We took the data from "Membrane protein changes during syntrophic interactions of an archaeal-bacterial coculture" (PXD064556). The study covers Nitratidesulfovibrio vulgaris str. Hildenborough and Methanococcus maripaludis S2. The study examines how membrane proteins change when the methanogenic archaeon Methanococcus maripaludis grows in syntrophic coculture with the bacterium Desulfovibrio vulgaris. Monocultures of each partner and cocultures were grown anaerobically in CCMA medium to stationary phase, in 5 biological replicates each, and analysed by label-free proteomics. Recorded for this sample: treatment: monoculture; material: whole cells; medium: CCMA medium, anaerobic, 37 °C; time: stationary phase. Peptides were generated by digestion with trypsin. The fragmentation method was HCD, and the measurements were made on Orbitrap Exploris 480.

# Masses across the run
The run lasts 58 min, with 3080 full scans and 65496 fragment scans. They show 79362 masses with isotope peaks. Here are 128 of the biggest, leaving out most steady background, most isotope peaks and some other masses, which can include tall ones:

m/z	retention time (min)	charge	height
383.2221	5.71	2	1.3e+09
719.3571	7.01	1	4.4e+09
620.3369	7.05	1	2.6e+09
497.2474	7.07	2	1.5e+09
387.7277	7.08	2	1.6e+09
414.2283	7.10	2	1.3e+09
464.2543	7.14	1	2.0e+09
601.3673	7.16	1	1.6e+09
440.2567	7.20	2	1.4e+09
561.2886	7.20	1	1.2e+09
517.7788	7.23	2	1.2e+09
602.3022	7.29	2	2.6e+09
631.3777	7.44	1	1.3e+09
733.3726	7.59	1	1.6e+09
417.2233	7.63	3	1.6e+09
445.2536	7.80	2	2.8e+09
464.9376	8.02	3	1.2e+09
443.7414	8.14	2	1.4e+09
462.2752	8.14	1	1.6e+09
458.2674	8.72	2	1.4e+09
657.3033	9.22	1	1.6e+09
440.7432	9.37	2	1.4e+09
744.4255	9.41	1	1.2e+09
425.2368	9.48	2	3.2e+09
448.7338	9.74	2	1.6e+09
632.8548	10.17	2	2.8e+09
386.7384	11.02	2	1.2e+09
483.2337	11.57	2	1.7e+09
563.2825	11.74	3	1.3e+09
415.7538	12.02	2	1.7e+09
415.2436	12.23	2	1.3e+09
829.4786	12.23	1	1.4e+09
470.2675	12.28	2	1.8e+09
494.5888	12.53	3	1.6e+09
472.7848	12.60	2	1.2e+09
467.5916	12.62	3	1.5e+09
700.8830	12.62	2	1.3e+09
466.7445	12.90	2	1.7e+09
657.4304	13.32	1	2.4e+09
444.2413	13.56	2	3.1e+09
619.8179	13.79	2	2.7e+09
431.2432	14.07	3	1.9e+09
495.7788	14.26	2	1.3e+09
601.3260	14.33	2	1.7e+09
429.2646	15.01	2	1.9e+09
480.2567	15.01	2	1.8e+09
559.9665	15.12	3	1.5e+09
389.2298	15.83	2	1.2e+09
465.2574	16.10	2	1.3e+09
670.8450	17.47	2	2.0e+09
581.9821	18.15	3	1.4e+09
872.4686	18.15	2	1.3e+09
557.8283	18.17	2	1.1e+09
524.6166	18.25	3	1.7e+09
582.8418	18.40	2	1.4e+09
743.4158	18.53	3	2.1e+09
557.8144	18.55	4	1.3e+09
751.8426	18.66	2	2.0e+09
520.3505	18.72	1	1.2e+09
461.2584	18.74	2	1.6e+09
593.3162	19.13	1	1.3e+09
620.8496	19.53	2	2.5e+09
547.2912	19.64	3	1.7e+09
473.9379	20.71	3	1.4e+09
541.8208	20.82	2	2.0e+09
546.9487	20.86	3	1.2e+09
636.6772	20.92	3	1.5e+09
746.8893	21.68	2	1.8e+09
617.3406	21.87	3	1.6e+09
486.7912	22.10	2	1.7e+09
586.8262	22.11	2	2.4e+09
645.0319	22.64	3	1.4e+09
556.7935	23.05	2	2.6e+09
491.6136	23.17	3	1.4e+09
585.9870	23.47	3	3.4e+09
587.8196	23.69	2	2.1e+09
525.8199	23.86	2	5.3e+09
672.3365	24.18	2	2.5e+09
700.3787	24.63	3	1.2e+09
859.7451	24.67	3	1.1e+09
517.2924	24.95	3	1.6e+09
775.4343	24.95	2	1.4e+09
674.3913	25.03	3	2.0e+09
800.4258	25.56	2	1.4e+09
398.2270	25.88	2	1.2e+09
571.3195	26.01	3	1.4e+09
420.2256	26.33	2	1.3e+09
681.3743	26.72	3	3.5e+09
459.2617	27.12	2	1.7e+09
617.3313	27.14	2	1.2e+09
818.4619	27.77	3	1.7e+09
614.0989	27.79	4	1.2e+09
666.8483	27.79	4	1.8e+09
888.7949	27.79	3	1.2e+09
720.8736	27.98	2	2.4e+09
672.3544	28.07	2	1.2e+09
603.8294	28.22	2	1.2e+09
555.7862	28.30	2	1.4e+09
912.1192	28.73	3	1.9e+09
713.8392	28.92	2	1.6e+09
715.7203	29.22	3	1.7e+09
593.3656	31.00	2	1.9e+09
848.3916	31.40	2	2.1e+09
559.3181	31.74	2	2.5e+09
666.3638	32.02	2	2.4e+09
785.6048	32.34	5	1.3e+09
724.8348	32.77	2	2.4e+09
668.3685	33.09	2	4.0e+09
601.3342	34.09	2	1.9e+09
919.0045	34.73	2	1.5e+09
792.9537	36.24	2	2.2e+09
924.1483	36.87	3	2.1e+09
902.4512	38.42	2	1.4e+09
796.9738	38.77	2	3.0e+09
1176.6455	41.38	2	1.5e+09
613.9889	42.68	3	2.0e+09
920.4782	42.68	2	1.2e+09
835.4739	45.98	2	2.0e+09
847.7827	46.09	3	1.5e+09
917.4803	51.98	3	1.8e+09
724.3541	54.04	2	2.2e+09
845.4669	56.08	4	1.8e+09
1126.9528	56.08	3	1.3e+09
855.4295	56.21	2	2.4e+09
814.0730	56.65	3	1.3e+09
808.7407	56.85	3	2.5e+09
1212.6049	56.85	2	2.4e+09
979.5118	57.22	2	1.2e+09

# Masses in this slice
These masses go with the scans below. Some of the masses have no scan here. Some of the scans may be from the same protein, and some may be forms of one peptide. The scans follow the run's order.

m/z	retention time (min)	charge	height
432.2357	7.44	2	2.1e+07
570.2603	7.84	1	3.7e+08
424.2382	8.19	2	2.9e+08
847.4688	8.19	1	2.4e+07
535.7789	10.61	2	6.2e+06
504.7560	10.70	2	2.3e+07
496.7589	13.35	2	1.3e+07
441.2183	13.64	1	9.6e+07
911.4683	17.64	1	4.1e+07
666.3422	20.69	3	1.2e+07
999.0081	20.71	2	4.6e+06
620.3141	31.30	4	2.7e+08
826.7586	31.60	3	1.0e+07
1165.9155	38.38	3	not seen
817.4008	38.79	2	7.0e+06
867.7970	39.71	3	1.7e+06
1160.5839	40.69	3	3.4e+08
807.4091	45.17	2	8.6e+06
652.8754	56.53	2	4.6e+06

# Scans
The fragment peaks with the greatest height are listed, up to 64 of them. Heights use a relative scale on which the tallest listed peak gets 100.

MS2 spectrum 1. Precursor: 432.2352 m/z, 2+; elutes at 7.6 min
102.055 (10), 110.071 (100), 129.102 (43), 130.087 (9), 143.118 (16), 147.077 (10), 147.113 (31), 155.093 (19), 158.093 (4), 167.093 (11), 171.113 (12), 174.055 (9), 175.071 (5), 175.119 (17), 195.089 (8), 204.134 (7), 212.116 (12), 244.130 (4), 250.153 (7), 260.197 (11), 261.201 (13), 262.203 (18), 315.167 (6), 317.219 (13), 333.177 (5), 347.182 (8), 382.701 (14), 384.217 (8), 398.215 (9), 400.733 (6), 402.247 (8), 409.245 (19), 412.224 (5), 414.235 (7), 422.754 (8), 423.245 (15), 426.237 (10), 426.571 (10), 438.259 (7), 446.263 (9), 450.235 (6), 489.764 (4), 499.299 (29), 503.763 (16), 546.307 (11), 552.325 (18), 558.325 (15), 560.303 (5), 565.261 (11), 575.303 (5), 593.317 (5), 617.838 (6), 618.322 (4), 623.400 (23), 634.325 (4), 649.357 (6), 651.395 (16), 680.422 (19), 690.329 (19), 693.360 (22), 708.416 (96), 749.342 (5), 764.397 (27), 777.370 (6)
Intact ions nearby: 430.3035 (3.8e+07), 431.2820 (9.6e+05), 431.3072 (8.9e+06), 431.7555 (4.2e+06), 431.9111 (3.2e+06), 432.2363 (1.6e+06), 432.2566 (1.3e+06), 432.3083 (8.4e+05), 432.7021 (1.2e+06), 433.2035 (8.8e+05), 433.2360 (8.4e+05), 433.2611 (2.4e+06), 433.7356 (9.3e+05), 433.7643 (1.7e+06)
Peak assignments:
147.113: y1 +K
450.235: y3 +TW[Oxidation]
565.261: y4 +D
693.360: y5 +K
347.182: y5^2+
764.397: y6 +A
382.701: y6^2+
171.113: b2 +VA
414.235: b4 +KD
129.102: y1-H2O
130.087: y1-NH3
143.118: a2
Likeliest peptide: VAKDTW[Oxidation]K - 75%
From: Small ribosomal subunit protein eS1 (rps3ae, Q6LZG0), if the peptide is right

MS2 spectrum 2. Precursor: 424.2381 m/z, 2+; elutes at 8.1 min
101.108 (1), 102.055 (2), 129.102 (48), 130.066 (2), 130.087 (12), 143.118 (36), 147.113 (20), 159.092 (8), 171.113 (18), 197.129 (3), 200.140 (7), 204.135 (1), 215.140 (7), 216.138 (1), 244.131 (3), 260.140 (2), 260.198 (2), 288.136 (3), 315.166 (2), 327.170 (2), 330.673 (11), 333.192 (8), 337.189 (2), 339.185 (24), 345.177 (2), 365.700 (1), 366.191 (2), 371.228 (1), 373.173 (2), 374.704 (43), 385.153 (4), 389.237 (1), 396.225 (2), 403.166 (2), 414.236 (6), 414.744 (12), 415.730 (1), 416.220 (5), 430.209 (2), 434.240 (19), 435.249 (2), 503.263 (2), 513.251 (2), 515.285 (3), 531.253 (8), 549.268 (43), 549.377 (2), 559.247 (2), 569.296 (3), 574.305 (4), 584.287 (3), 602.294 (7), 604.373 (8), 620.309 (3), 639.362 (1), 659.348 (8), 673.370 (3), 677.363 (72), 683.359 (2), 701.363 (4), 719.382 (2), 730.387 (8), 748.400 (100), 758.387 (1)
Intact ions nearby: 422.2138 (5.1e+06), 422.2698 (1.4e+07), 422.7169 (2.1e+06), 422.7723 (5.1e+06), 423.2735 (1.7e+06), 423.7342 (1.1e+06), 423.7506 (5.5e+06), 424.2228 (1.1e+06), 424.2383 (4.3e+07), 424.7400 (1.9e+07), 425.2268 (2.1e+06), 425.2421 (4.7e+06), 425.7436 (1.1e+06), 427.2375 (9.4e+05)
Peak assignments:
147.113: y1 +K
333.192: y2 +W
434.240: y3 +T
549.268: y4 +D
677.363: y5 +K
339.185: y5^2+
748.400: y6 +A
374.704: y6^2+
171.113: b2 +VA
414.236: b4 +KD
515.285: b5 +T
701.363: b6 +W
129.102: y1-H2O
130.087: y1-NH3
531.253: y4-H2O
659.348: y5-H2O
330.673: y5-NH3^2+
730.387: y6-H2O
365.700: y6-H2O^2+
366.191: y6-NH3^2+
396.225: b4-H2O
683.359: b6-H2O
143.118: a2
673.370: a6
200.140: internal AK
244.131: internal KD
260.140: internal TW-CO
288.136: internal TW
315.166: internal AKD
327.170: internal KDT-H2O
345.177: internal KDT
101.108: Imm-K
159.092: Imm-W
Likeliest peptide: VAKDTWK - 99%
From: Small ribosomal subunit protein eS1 (rps3ae, Q6LZG0)

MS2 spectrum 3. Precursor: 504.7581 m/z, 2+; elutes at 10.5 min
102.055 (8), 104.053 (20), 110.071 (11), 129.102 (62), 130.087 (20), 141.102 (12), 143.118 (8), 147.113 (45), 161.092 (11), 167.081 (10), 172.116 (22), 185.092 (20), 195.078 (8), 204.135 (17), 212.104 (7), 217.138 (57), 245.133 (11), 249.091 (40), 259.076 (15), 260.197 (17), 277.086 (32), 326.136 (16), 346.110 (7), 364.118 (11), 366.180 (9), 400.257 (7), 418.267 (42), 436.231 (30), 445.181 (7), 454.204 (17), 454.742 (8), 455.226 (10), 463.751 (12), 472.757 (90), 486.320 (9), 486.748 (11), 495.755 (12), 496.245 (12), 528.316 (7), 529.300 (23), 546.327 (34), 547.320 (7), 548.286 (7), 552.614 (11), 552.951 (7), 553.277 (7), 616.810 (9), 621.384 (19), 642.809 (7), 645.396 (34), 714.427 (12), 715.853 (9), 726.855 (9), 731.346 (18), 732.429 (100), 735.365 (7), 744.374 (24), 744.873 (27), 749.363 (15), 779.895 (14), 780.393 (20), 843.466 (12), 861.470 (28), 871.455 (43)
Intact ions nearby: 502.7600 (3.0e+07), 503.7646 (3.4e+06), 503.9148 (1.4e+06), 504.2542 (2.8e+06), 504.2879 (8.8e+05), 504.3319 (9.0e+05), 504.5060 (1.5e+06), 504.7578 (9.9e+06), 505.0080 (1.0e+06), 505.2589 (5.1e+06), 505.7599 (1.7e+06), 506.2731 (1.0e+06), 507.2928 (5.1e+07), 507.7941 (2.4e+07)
Peak assignments:
147.113: y1 +K
260.197: y2 +I
418.267: y4 +GT
546.327: y5 +Q
645.396: y6 +V
732.429: y7 +S
861.470: y8 +E
277.086: b2 +M[Oxidation]E
364.118: b3 +S
129.102: y1-H2O
130.087: y1-NH3
400.257: y4-H2O
528.316: y5-H2O
529.300: y5-NH3
843.466: y8-H2O
259.076: b2-H2O
346.110: b3-H2O
445.181: b4-H2O
249.091: a2
472.757: precursor-CH4SO^2+
495.755: precursor-H2O^2+
496.245: precursor-NH3^2+
102.055: Imm-E
104.053: Imm-M
Likeliest peptide: M[Oxidation]ESVQGTIK - 99%
From: Hydrogen uptake protein:Hydrogenase maturation protease HycI (MMP1185, Q6LY08)

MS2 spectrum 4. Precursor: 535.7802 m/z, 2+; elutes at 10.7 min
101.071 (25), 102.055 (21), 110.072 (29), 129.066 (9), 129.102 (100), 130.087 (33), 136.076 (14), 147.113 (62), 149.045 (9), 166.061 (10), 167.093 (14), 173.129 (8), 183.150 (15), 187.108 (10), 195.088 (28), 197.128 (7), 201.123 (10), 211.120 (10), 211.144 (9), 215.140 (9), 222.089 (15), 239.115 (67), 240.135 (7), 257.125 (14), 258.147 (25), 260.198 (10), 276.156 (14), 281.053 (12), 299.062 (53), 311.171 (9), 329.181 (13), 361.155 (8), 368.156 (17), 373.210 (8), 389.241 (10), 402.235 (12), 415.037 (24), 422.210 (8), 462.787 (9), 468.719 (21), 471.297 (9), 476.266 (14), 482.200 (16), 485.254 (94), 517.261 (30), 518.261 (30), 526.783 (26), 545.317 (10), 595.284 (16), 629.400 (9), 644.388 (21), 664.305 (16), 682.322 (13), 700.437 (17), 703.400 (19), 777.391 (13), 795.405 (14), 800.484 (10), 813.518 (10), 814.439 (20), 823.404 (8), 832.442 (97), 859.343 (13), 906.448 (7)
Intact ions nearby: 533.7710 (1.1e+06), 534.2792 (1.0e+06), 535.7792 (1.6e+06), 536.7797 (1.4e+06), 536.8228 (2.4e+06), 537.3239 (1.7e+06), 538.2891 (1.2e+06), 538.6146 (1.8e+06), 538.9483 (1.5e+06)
Peak assignments:
147.113: y1 +K
276.156: y2 +E
389.241: y3 +L
703.400: y6 +NLS
832.442: y7 +E
485.254: y8^2+ +H
239.115: b2 +TH
368.156: b3 +E
482.200: b4 +N
595.284: b5 +L
682.322: b6 +S
795.405: b7 +L
129.102: y1-H2O
130.087: y1-NH3
258.147: y2-H2O
814.439: y7-H2O
664.305: b6-H2O
777.391: b7-H2O
211.120: a2
173.129: internal LS-CO
201.123: internal LS
102.055: Imm-E
110.072: Imm-H
Likeliest peptide: THENLSLEK - 99%
From: Hydrogen uptake protein:Hydrogenase maturation protease HycI (MMP1185, Q6LY08)

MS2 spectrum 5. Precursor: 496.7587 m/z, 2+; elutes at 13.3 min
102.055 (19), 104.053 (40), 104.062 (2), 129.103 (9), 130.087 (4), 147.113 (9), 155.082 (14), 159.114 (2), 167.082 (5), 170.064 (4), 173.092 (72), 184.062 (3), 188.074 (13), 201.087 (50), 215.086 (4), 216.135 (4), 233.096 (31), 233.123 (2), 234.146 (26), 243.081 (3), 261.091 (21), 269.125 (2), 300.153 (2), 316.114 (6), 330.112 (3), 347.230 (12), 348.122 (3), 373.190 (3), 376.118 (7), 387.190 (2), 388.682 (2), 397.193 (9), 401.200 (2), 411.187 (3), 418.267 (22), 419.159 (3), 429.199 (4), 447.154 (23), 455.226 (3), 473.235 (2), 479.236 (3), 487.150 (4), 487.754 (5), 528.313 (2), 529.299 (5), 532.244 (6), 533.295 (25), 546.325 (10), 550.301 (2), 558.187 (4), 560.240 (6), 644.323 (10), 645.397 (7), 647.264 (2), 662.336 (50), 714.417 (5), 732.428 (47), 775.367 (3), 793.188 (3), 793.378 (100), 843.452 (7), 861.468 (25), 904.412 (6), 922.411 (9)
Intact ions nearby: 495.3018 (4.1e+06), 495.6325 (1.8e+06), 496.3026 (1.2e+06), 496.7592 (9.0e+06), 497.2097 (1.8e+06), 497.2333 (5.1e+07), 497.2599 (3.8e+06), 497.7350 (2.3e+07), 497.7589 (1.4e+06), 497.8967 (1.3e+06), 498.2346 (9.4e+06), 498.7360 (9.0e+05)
Compared with scan 3, the neutral mass is about 16.00 Da lighter. The peaks in common include scan 3's y1, y4, y5, y6, y7 and y8. Shifted by that mass: that scan's b2 to 261.091, b3 to 348.122.
Peak assignments:
147.113: y1 +K
418.267: y4 +GTI
546.325: y5 +Q
645.397: y6 +V
732.428: y7 +S
861.468: y8 +E
261.091: b2 +ME
348.122: b3 +S
129.103: y1-H2O
130.087: y1-NH3
528.313: y5-H2O
529.299: y5-NH3
714.417: y7-H2O
843.452: y8-H2O
243.081: b2-H2O
330.112: b3-H2O
233.096: a2
487.754: precursor-H2O^2+
102.055: Imm-E
104.053: Imm-M
Likeliest peptide: MESVQGTIK - 99%
From: Hydrogen uptake protein:Hydrogenase maturation protease HycI (MMP1185, Q6LY08)
Further peaks fit a co-eluting peptide: AEMEDAISK (2+, m/z 497.23): b2 201.087, y2 234.146, y3 347.230, y5 533.295, y6 662.336, y7 793.378

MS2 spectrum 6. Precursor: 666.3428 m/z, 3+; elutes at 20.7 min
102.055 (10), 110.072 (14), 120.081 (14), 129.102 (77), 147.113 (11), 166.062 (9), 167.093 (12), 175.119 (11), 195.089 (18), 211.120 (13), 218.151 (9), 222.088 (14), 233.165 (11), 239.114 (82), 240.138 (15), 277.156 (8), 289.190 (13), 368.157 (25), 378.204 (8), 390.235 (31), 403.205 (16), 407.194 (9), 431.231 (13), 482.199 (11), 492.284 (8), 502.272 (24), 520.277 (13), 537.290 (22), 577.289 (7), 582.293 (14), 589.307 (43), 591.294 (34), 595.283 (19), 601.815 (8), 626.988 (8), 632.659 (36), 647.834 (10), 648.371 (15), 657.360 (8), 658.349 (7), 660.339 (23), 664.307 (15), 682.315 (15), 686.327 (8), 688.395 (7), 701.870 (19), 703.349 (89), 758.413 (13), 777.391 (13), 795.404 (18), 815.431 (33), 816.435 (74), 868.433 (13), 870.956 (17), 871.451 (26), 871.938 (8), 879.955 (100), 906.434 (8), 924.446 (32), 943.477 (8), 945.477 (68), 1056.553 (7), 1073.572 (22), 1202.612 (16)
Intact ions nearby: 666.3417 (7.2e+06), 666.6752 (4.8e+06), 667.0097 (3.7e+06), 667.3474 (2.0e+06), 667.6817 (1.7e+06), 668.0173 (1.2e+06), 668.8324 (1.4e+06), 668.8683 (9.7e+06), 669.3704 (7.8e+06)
Compared with scan 4, this peptide measures about 926.46 Da heavier. Recurring here: that scan's b2, b3, b4, b5, b6 and b7. Moved by the same mass: scan 4's y1 to 1073.572 (y9 here), y2 to 1202.612 (y10 here).
Peak assignments:
175.119: y1 +R
403.205: y3 +NN
502.272: y4 +V
589.307: y5 +S
703.349: y6 +N
816.435: y7 +I
945.477: y8 +E
1073.572: y9 +K
537.290: y9^2+
1202.612: y10 +E
601.815: y10^2+
658.349: y11^2+ +L
701.870: y12^2+ +S
758.413: y13^2+ +L
815.431: y14^2+ +N
879.955: y15^2+ +E
632.659: y16^3+ +H
239.114: b2 +TH
368.157: b3 +E
482.199: b4 +N
595.283: b5 +L
682.315: b6 +S
795.404: b7 +L
924.446: b8 +E
591.294: b10^2+ +KE
647.834: b11^2+ +I
686.327: y6-NH3
1056.553: y9-NH3
870.956: y15-H2O^2+
664.307: b6-H2O
777.391: b7-H2O
906.434: b8-H2O
582.293: b10-H2O^2+
211.120: a2
660.339: precursor-H2O^3+
102.055: Imm-E
110.072: Imm-H
871.451: y15-H2O^2+ iso1
Likeliest peptide: THENLSLEKEINSVNNR - 99%
From: Hydrogen uptake protein:Hydrogenase maturation protease HycI (MMP1185, Q6LY08)

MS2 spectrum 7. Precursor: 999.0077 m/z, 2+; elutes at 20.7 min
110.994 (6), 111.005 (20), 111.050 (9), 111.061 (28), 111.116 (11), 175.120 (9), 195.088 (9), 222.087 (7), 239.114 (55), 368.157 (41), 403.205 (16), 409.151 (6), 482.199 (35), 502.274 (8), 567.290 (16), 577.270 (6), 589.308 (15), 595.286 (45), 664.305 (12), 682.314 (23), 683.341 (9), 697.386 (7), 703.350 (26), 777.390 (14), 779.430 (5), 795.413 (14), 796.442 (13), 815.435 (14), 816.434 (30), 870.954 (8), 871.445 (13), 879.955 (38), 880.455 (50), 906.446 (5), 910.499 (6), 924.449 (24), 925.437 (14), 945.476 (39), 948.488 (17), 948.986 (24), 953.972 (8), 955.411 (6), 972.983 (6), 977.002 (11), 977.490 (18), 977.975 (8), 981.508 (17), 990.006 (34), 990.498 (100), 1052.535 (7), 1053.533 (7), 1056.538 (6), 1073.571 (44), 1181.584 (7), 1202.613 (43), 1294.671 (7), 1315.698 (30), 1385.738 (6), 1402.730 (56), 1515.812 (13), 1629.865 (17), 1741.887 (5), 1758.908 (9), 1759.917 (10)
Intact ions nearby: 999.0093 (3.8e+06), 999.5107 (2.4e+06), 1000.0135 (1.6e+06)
The same neutral mass as scan 6, in a different charge state and at about the same time. Shared peaks include that scan's y5, y6, y7, y8, y9, y10, y14^2+ and y15^2+.
Peak assignments:
175.120: y1 +R
403.205: y3 +NN
502.274: y4 +V
589.308: y5 +S
703.350: y6 +N
816.434: y7 +I
945.476: y8 +E
1073.571: y9 +K
1202.613: y10 +E
1315.698: y11 +L
1402.730: y12 +S
1515.812: y13 +L
1629.865: y14 +N
815.435: y14^2+
1758.908: y15 +E
879.955: y15^2+
948.488: y16^2+ +H
239.114: b2 +TH
368.157: b3 +E
482.199: b4 +N
595.286: b5 +L
682.314: b6 +S
924.449: b8 +LE
1052.535: b9 +K
1181.584: b10 +E
1294.671: b11 +I
1056.538: y9-NH3
1741.887: y15-NH3
870.954: y15-H2O^2+
871.445: y15-NH3^2+
577.270: b5-H2O
664.305: b6-H2O
777.390: b7-H2O
906.446: b8-H2O
567.290: a5
990.006: precursor-H2O^2+
990.498: precursor-NH3^2+
880.455: y15^2+ iso1
948.986: y16^2+ iso1
1053.533: b9 iso1
1759.917: y15 iso1
Likeliest peptide: THENLSLEKEINSVNNR - 99%
From: Hydrogen uptake protein:Hydrogenase maturation protease HycI (MMP1185, Q6LY08)

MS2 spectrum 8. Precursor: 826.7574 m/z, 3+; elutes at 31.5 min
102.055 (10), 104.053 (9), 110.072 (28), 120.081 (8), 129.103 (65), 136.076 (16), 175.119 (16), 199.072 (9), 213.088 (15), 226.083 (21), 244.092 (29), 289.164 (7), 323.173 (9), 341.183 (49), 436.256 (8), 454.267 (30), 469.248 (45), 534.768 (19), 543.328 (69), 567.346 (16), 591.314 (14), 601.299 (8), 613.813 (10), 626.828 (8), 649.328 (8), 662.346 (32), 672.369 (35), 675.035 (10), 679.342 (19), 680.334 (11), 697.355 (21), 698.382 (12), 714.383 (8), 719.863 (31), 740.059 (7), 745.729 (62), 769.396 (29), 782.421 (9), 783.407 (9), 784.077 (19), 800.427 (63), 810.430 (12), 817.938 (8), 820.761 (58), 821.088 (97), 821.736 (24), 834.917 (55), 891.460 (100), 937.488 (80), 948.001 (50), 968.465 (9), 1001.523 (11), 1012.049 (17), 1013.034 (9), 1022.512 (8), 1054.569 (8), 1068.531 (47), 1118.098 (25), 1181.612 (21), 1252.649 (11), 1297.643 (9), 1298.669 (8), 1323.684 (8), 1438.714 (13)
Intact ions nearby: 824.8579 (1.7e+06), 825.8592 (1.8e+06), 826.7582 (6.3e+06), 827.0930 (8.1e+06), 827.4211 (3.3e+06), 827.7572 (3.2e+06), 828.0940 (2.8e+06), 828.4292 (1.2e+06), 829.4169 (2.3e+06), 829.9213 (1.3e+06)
Peak assignments:
175.119: y1 +R
543.328: y5
672.369: y6 +E
800.427: y7 +Q
937.488: y8 +H
469.248: y8^2+
1068.531: y9 +M
534.768: y9^2+
1181.612: y10 +L
591.314: y10^2+
1252.649: y11 +A
626.828: y11^2+
1323.684: y12 +A
662.346: y12^2+
1438.714: y13 +D
719.863: y13^2+
769.396: y14^2+ +V
834.917: y15^2+ +M
891.460: y16^2+ +I
948.001: y17^2+ +I
1012.049: y18^2+ +K
1118.098: y20^2+ +PD
745.729: y20^3+
244.092: b2 +EN
697.355: b6
810.430: b7 +I
613.813: b11^2+
1297.643: b12 +A
649.328: b12^2+
968.465: b17^2+
782.421: y7-H2O
783.407: y7-NH3
226.083: b2-H2O
679.342: b6-H2O
680.334: b6-NH3
102.055: a1
820.761: precursor-H2O^3+
821.088: precursor-NH3^3+
213.088: internal PD
341.183: internal PDK
454.267: internal PDKI
104.053: Imm-M
110.072: Imm-H
Likeliest peptide: ENPDKIIMVDAALMHQEPGTLR - 99%
From: Hydrogen uptake protein:Hydrogenase maturation protease HycI (MMP1185, Q6LY08)

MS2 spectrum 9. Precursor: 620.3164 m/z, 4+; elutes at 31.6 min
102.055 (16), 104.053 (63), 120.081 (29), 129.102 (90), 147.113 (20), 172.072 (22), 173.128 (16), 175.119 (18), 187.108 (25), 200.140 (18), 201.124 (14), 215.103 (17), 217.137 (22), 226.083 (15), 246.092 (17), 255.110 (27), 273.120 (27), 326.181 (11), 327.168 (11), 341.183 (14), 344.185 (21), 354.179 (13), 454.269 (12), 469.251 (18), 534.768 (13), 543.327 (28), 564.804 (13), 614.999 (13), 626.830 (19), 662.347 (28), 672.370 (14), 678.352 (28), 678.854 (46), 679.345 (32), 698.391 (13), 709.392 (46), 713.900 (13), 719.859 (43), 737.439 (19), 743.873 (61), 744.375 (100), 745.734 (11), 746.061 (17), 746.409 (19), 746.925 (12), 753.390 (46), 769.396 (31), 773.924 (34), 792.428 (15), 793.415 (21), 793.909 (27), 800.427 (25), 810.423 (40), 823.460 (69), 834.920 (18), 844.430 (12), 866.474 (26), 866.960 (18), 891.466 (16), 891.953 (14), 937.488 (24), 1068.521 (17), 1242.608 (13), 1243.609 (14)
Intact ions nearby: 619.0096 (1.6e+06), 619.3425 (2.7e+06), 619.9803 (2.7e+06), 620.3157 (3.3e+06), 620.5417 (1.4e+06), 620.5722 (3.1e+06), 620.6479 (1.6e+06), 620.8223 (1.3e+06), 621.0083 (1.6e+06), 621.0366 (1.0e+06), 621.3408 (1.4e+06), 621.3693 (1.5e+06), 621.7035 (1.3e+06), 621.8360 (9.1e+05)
The same neutral mass as scan 8, in a different charge state and at about the same time. The peaks in common include scan 8's y9^2+, y11^2+, y12^2+, y13^2+, y14^2+, y15^2+, y16^2+ and y20^3+.
Peak assignments:
175.119: y1 +R
543.327: y5
672.370: y6 +E
800.427: y7 +Q
937.488: y8 +H
469.251: y8^2+
1068.521: y9 +M
534.768: y9^2+
626.830: y11^2+ +AL
662.347: y12^2+ +A
719.859: y13^2+ +D
769.396: y14^2+ +V
834.920: y15^2+ +M
891.466: y16^2+ +I
745.734: y20^3+
226.083: b2-H2O
679.345: b6-H2O
792.428: b7-H2O
793.415: b7-NH3
102.055: a1
341.183: internal PDK
454.269: internal PDKI
698.391: internal PDKIIM
104.053: Imm-M
Likeliest peptide: ENPDKIIMVDAALMHQEPGTLR - 99%
From: Hydrogen uptake protein:Hydrogenase maturation protease HycI (MMP1185, Q6LY08)
Further peaks fit a co-eluting peptide: GNTVMIDNFLGEKYTR (3+, m/z 619.98): b2 172.072, b3 273.120, y6 753.390, y7 866.474, y10 1242.608

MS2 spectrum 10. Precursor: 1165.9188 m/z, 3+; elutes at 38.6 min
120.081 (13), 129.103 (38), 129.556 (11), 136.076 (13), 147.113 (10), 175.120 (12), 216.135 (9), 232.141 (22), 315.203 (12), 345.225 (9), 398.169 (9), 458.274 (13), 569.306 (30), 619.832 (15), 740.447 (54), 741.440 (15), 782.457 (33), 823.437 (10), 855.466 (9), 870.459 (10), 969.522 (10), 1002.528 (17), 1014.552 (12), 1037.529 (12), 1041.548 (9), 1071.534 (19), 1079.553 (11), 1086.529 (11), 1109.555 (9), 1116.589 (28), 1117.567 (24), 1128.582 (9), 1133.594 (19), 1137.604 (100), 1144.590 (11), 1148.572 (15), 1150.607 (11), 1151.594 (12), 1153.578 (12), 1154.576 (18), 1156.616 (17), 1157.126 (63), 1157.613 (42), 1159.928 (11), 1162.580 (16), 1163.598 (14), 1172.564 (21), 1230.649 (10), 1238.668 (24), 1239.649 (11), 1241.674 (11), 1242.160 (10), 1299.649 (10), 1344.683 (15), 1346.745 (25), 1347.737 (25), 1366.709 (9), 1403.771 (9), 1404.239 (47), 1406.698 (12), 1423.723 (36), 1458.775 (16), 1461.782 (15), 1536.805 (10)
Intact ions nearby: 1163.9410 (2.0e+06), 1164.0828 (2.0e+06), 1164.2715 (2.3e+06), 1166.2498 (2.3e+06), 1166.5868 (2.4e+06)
Peak assignments:
175.120: y1 +R
232.141: y2 +G
345.225: y3 +I
740.447: y7
855.466: y8 +D
969.522: y9 +N
1137.604: y11 +PA
569.306: y11^2+
1238.668: y12 +T
619.832: y12^2+
1366.709: y13 +Q
1423.723: y14 +G
1536.805: y15 +I
1162.580: y23^2+
216.135: b2 +SK
315.203: b3 +V
1071.534: b8
1172.564: b9 +T
1406.698: y14-NH3
1153.578: y23-H2O^2+
1159.928: precursor-H2O^3+
398.169: internal PAND
120.081: Imm-F
136.076: Imm-Y
Likeliest peptide: SKVW[Oxidation]YDIYTPQSFGGDVIGQTPANDPANLIGR - 35%
From: Small ribosomal subunit protein eS1 (rps3ae, Q6LZG0), if the peptide is right

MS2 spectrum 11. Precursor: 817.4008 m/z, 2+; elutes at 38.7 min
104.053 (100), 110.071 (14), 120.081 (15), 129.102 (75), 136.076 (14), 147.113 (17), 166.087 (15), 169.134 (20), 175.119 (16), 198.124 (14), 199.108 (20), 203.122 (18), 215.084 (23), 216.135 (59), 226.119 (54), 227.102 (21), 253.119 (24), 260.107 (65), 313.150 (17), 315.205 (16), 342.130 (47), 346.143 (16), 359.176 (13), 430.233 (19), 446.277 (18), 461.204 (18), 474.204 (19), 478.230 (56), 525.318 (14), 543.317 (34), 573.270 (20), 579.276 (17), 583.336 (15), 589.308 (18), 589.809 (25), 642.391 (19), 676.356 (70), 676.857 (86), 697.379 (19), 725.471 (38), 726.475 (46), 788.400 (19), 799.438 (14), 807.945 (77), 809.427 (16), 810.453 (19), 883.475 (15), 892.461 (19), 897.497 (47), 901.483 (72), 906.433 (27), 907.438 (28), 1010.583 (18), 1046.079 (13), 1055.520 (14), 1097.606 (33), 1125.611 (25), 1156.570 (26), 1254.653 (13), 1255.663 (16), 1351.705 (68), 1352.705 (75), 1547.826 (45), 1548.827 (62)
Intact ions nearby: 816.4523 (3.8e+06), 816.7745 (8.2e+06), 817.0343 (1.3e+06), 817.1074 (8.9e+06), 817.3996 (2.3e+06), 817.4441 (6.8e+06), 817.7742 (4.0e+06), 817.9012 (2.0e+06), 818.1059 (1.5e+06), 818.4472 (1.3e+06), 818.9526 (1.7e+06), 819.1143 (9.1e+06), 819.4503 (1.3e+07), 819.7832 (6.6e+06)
Peak assignments:
166.087: y1 +F
253.119: y2 +S
478.230: y4 +PQ
579.276: y5 +T
216.135: b2 +SK
315.205: b3 +V
892.461: b7
1055.520: b8 +Y
1156.570: b9 +T
461.204: y4-NH3
198.124: b2-H2O
199.108: b2-NH3
120.081: Imm-F
136.076: Imm-Y
Likeliest peptide: SKVWYDIYTPQSF - 99%
From: Small ribosomal subunit protein eS1 (rps3ae, Q6LZG0)

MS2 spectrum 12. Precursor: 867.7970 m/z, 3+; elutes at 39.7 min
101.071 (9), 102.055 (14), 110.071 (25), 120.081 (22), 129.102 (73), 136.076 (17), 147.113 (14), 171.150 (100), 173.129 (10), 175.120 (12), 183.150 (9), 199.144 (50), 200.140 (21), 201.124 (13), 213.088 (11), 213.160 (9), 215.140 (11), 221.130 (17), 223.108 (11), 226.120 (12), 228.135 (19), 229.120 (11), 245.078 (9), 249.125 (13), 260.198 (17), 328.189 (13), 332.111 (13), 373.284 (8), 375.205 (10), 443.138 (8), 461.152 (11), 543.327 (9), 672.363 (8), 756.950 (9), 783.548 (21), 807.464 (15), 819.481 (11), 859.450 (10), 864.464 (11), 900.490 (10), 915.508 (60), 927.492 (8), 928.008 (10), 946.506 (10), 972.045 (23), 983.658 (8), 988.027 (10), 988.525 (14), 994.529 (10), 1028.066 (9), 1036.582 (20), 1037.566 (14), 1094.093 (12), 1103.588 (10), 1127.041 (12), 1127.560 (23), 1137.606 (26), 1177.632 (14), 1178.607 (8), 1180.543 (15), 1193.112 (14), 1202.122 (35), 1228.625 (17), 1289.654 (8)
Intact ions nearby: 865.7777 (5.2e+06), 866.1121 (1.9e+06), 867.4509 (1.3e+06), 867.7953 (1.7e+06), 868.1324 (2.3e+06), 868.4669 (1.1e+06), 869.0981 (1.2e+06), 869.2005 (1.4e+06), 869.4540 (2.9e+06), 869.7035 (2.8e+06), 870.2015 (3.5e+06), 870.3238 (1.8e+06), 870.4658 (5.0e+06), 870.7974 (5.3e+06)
Peak assignments:
147.113: y1 +K
260.198: y2 +I
373.284: y3 +I
783.548: y7
983.658: y9 +SL
756.950: y14^2+
807.464: y15^2+ +T
915.508: y17^2+ +SE
972.045: y18^2+ +I
1036.582: y19^2+ +E
1094.093: y20^2+ +D
1137.606: y21^2+ +S
1202.122: y22^2+ +E
199.144: b2 +VV
328.189: b3 +E
129.102: y1-H2O
1028.066: y19-NH3^2+
1193.112: y22-H2O^2+
171.150: a2
173.129: internal IS-CO
201.124: internal IS
229.120: internal VE
245.078: internal DE
332.111: internal ESD
461.152: internal ESDE
102.055: Imm-E
110.071: Imm-H
120.081: Imm-F
Likeliest peptide: VVESDEISETGFSTHSLPLSIIIK - 99%
From: Hydrogen uptake protein:Hydrogenase maturation protease HycI (MMP1185, Q6LY08)

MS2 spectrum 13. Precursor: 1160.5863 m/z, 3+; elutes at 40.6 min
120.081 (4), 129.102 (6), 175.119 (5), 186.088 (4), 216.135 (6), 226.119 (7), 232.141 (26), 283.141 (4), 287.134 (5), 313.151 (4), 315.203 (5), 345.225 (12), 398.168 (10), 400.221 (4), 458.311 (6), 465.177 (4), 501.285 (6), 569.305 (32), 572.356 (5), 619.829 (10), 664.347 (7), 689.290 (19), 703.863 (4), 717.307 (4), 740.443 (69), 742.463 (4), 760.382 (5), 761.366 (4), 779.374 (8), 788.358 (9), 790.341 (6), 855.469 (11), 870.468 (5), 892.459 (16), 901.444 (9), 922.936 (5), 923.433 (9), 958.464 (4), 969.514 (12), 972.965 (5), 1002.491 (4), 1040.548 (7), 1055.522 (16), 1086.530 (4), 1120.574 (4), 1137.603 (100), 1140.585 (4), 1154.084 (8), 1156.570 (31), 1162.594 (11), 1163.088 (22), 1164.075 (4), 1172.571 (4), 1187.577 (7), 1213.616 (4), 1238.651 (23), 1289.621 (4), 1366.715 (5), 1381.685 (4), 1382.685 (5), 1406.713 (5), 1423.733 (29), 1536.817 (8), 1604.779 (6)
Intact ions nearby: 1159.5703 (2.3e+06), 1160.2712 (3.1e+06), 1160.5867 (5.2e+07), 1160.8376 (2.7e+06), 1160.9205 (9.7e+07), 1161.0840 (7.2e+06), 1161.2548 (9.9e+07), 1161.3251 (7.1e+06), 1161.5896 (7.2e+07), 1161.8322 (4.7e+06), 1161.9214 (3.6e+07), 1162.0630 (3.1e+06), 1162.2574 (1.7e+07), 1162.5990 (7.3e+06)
Relative to scan 11, the neutral mass is about 1845.95 Da heavier. Shared peaks include scan 11's b2, b3, b7, b8 and b9.
Peak assignments:
175.119: y1 +R
232.141: y2 +G
345.225: y3 +I
458.311: y4 +L
572.356: y5 +N
740.443: y7 +PA
855.469: y8 +D
969.514: y9 +N
1040.548: y10 +A
1137.603: y11 +P
569.305: y11^2+
1238.651: y12 +T
619.829: y12^2+
1366.715: y13 +Q
1423.733: y14 +G
1536.817: y15 +I
1162.594: y23^2+
216.135: b2 +SK
315.203: b3 +V
501.285: b4 +W
664.347: b5 +Y
779.374: b6 +D
892.459: b7 +I
1055.522: b8 +Y
1156.570: b9 +T
1381.685: b11 +PQ
922.936: b16^2+
1120.574: y11-NH3
1406.713: y14-NH3
703.863: y14-NH3^2+
1154.084: y23-NH3^2+
761.366: b6-H2O
186.088: internal GQ
226.119: internal PQ
283.141: internal PAN
287.134: internal GQT
313.151: internal PQS
398.168: internal PAND
400.221: internal IGQT
465.177: internal WYD
120.081: Imm-F
923.433: b16^2+ iso1
1163.088: y23^2+ iso1
1382.685: b11 iso1
Likeliest peptide: SKVWYDIYTPQSFGGDVIGQTPANDPANLIGR - 99%
From: Small ribosomal subunit protein eS1 (rps3ae, Q6LZG0)

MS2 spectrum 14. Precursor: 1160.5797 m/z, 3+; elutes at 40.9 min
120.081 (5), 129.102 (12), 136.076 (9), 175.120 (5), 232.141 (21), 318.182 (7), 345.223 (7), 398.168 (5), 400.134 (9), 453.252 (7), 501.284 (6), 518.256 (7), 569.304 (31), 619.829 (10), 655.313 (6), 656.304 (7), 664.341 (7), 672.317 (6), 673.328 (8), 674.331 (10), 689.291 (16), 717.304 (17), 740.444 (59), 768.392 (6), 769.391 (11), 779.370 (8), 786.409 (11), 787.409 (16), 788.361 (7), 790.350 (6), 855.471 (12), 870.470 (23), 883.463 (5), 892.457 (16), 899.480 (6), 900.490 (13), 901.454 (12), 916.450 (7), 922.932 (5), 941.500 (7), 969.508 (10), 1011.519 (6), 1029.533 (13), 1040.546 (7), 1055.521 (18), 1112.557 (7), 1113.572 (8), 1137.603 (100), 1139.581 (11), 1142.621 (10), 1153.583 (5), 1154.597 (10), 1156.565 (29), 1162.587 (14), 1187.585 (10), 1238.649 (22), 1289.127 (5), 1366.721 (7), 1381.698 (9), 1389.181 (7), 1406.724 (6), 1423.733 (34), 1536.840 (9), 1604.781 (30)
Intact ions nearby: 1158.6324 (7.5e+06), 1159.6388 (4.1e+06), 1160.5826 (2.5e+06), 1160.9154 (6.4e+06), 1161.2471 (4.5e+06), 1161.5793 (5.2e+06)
The same precursor as scan 13 and at about the same time. Shared peaks include scan 13's y10, y11, y11^2+, y12, y12^2+, y13, y14 and y23^2+.
Peak assignments:
175.120: y1 +R
232.141: y2 +G
345.223: y3 +I
740.444: y7
855.471: y8 +D
969.508: y9 +N
1040.546: y10 +A
1137.603: y11 +P
569.304: y11^2+
1238.649: y12 +T
619.829: y12^2+
1366.721: y13 +Q
1423.733: y14 +G
1162.587: y23^2+
501.284: b4
664.341: b5 +Y
779.370: b6 +D
892.457: b7 +I
1055.521: b8 +Y
1156.565: b9 +T
1381.698: b11 +PQ
922.932: b16^2+
1406.724: y14-NH3
1153.583: y23-H2O^2+
1112.557: b20-H2O^2+
398.168: internal PAND
120.081: Imm-F
136.076: Imm-Y
Likeliest peptide: SKVWYDIYTPQSFGGDVIGQTPANDPANLIGR - 99%
From: Small ribosomal subunit protein eS1 (rps3ae, Q6LZG0)

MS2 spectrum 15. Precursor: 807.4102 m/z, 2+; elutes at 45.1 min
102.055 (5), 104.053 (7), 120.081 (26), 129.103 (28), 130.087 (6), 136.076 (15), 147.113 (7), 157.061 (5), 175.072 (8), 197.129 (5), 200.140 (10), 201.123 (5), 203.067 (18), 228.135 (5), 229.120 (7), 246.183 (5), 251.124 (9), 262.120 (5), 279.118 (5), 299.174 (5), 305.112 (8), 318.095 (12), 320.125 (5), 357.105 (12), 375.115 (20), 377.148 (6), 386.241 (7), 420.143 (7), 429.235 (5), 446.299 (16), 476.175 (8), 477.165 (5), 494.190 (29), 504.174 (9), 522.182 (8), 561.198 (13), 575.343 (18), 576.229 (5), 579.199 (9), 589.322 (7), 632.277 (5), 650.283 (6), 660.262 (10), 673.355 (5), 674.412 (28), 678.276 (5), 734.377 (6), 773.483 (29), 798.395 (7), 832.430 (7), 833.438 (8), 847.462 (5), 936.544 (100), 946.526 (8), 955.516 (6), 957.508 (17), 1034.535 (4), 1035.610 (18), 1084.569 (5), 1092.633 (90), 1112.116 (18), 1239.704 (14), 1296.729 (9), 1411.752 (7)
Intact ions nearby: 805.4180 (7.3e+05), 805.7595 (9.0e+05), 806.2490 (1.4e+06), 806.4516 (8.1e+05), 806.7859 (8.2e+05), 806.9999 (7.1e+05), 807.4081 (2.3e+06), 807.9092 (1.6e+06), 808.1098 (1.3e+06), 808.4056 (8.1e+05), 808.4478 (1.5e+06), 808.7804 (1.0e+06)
Peak assignments:
147.113: y1 +K
246.183: y2 +V
446.299: y4 +SL
575.343: y5 +E
674.412: y6 +V
773.483: y7 +V
936.544: y8 +Y
1035.610: y9 +V
1092.633: y10 +G
1239.704: y11 +F
1296.729: y12 +G
1411.752: y13 +D
203.067: b2 +SD
318.095: b3 +D
375.115: b4 +G
522.182: b5 +F
678.276: b7 +GV
129.103: y1-H2O
130.087: y1-NH3
357.105: b4-H2O
504.174: b5-H2O
561.198: b6-H2O
660.262: b7-H2O
175.072: a2
494.190: a5
650.283: a7
201.123: internal SL
229.120: internal VE
262.120: internal GFG
320.125: internal DGF
377.148: internal DGFG
429.235: internal VESL
102.055: Imm-E
120.081: Imm-F
136.076: Imm-Y
Likeliest peptide: SDDGFGVYVVESLVK - 99%
From: Hydrogen uptake protein:Hydrogenase maturation protease HycI (MMP1185, Q6LY08)

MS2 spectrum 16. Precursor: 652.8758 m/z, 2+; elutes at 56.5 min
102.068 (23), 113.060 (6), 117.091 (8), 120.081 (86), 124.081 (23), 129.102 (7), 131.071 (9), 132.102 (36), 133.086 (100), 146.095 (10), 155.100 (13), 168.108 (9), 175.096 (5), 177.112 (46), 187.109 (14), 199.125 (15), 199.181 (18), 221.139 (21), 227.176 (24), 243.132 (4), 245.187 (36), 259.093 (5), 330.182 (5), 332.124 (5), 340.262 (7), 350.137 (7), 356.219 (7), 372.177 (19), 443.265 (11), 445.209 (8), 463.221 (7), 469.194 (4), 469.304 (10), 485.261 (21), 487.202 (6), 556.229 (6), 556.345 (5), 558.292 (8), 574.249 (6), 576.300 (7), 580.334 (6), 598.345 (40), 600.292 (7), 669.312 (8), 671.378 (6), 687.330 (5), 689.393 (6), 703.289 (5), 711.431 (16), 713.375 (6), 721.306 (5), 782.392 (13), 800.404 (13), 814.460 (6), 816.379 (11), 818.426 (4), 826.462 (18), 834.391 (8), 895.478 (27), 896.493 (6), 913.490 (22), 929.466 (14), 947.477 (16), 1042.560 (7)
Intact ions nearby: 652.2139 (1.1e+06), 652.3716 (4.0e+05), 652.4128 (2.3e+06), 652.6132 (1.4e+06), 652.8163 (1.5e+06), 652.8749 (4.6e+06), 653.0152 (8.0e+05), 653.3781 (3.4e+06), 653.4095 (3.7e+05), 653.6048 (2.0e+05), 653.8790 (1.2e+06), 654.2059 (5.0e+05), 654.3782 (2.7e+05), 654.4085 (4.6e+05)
Peak assignments:
132.102: y1 +L
245.187: y2 +L
227.176: b2 +IL
340.262: b3 +I
469.304: b4 +E
598.345: b5 +E
711.431: b6 +I
826.462: b7 +D
913.490: b8 +S
576.300: y5-H2O
689.393: y6-H2O
818.426: y7-H2O
947.477: y8-H2O
580.334: b5-H2O
895.478: b8-H2O
199.181: a2
259.093: internal EE
332.124: internal DSF-H2O
350.137: internal DSF
356.219: internal LIE
372.177: internal IEE
463.221: internal IDSF
485.261: internal LIEE
487.202: internal EEID
120.081: Imm-F
Likeliest peptide: ILIEEIDSFLL - 99%
From: Hydrogen uptake protein:Hydrogenase maturation protease HycI (MMP1185, Q6LY08)

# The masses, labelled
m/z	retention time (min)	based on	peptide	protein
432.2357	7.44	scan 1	VAKDTW[Oxidation]K (uncertain)	rps3ae, if the peptide is right
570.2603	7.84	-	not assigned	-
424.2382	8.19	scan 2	VAKDTWK	rps3ae
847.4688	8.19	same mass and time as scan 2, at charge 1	VAKDTWK	rps3ae
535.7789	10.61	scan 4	THENLSLEK	Hydrogen uptake protein:Hydrogenase maturation protease HycI (Q6LY08)
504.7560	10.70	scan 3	M[Oxidation]ESVQGTIK	Hydrogen uptake protein:Hydrogenase maturation protease HycI (Q6LY08)
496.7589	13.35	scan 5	MESVQGTIK	Hydrogen uptake protein:Hydrogenase maturation protease HycI (Q6LY08)
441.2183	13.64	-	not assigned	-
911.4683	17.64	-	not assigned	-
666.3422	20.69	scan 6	THENLSLEKEINSVNNR	Hydrogen uptake protein:Hydrogenase maturation protease HycI (Q6LY08)
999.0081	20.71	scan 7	THENLSLEKEINSVNNR	Hydrogen uptake protein:Hydrogenase maturation protease HycI (Q6LY08)
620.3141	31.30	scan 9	ENPDKIIMVDAALMHQEPGTLR	Hydrogen uptake protein:Hydrogenase maturation protease HycI (Q6LY08)
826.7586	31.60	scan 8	ENPDKIIMVDAALMHQEPGTLR	Hydrogen uptake protein:Hydrogenase maturation protease HycI (Q6LY08)
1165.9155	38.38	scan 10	SKVW[Oxidation]YDIYTPQSFGGDVIGQTPANDPANLIGR (only a guess)	rps3ae, if the peptide is right
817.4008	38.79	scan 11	SKVWYDIYTPQSF	rps3ae
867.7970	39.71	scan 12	VVESDEISETGFSTHSLPLSIIIK	Hydrogen uptake protein:Hydrogenase maturation protease HycI (Q6LY08)
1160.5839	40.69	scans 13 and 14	SKVWYDIYTPQSFGGDVIGQTPANDPANLIGR	rps3ae
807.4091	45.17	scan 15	SDDGFGVYVVESLVK	Hydrogen uptake protein:Hydrogenase maturation protease HycI (Q6LY08)
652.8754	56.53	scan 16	ILIEEIDSFLL	Hydrogen uptake protein:Hydrogenase maturation protease HycI (Q6LY08)

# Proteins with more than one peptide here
- Scans 2, 11, 13 and 14: 3 peptides of Small ribosomal subunit protein eS1 (rps3ae, Q6LZG0). These scans cover residues 14-52 of its 225 residues. Scans 1 and 10 may belong here too.
- Scans 3, 4, 5, 6, 7, 8, 9, 12, 15 and 16: 7 peptides of Hydrogen uptake protein:Hydrogenase maturation protease HycI (MMP1185, Q6LY08). These scans cover residues 1-9, 29-43, 48-64, 84-129 and 169-179 of its 179 residues.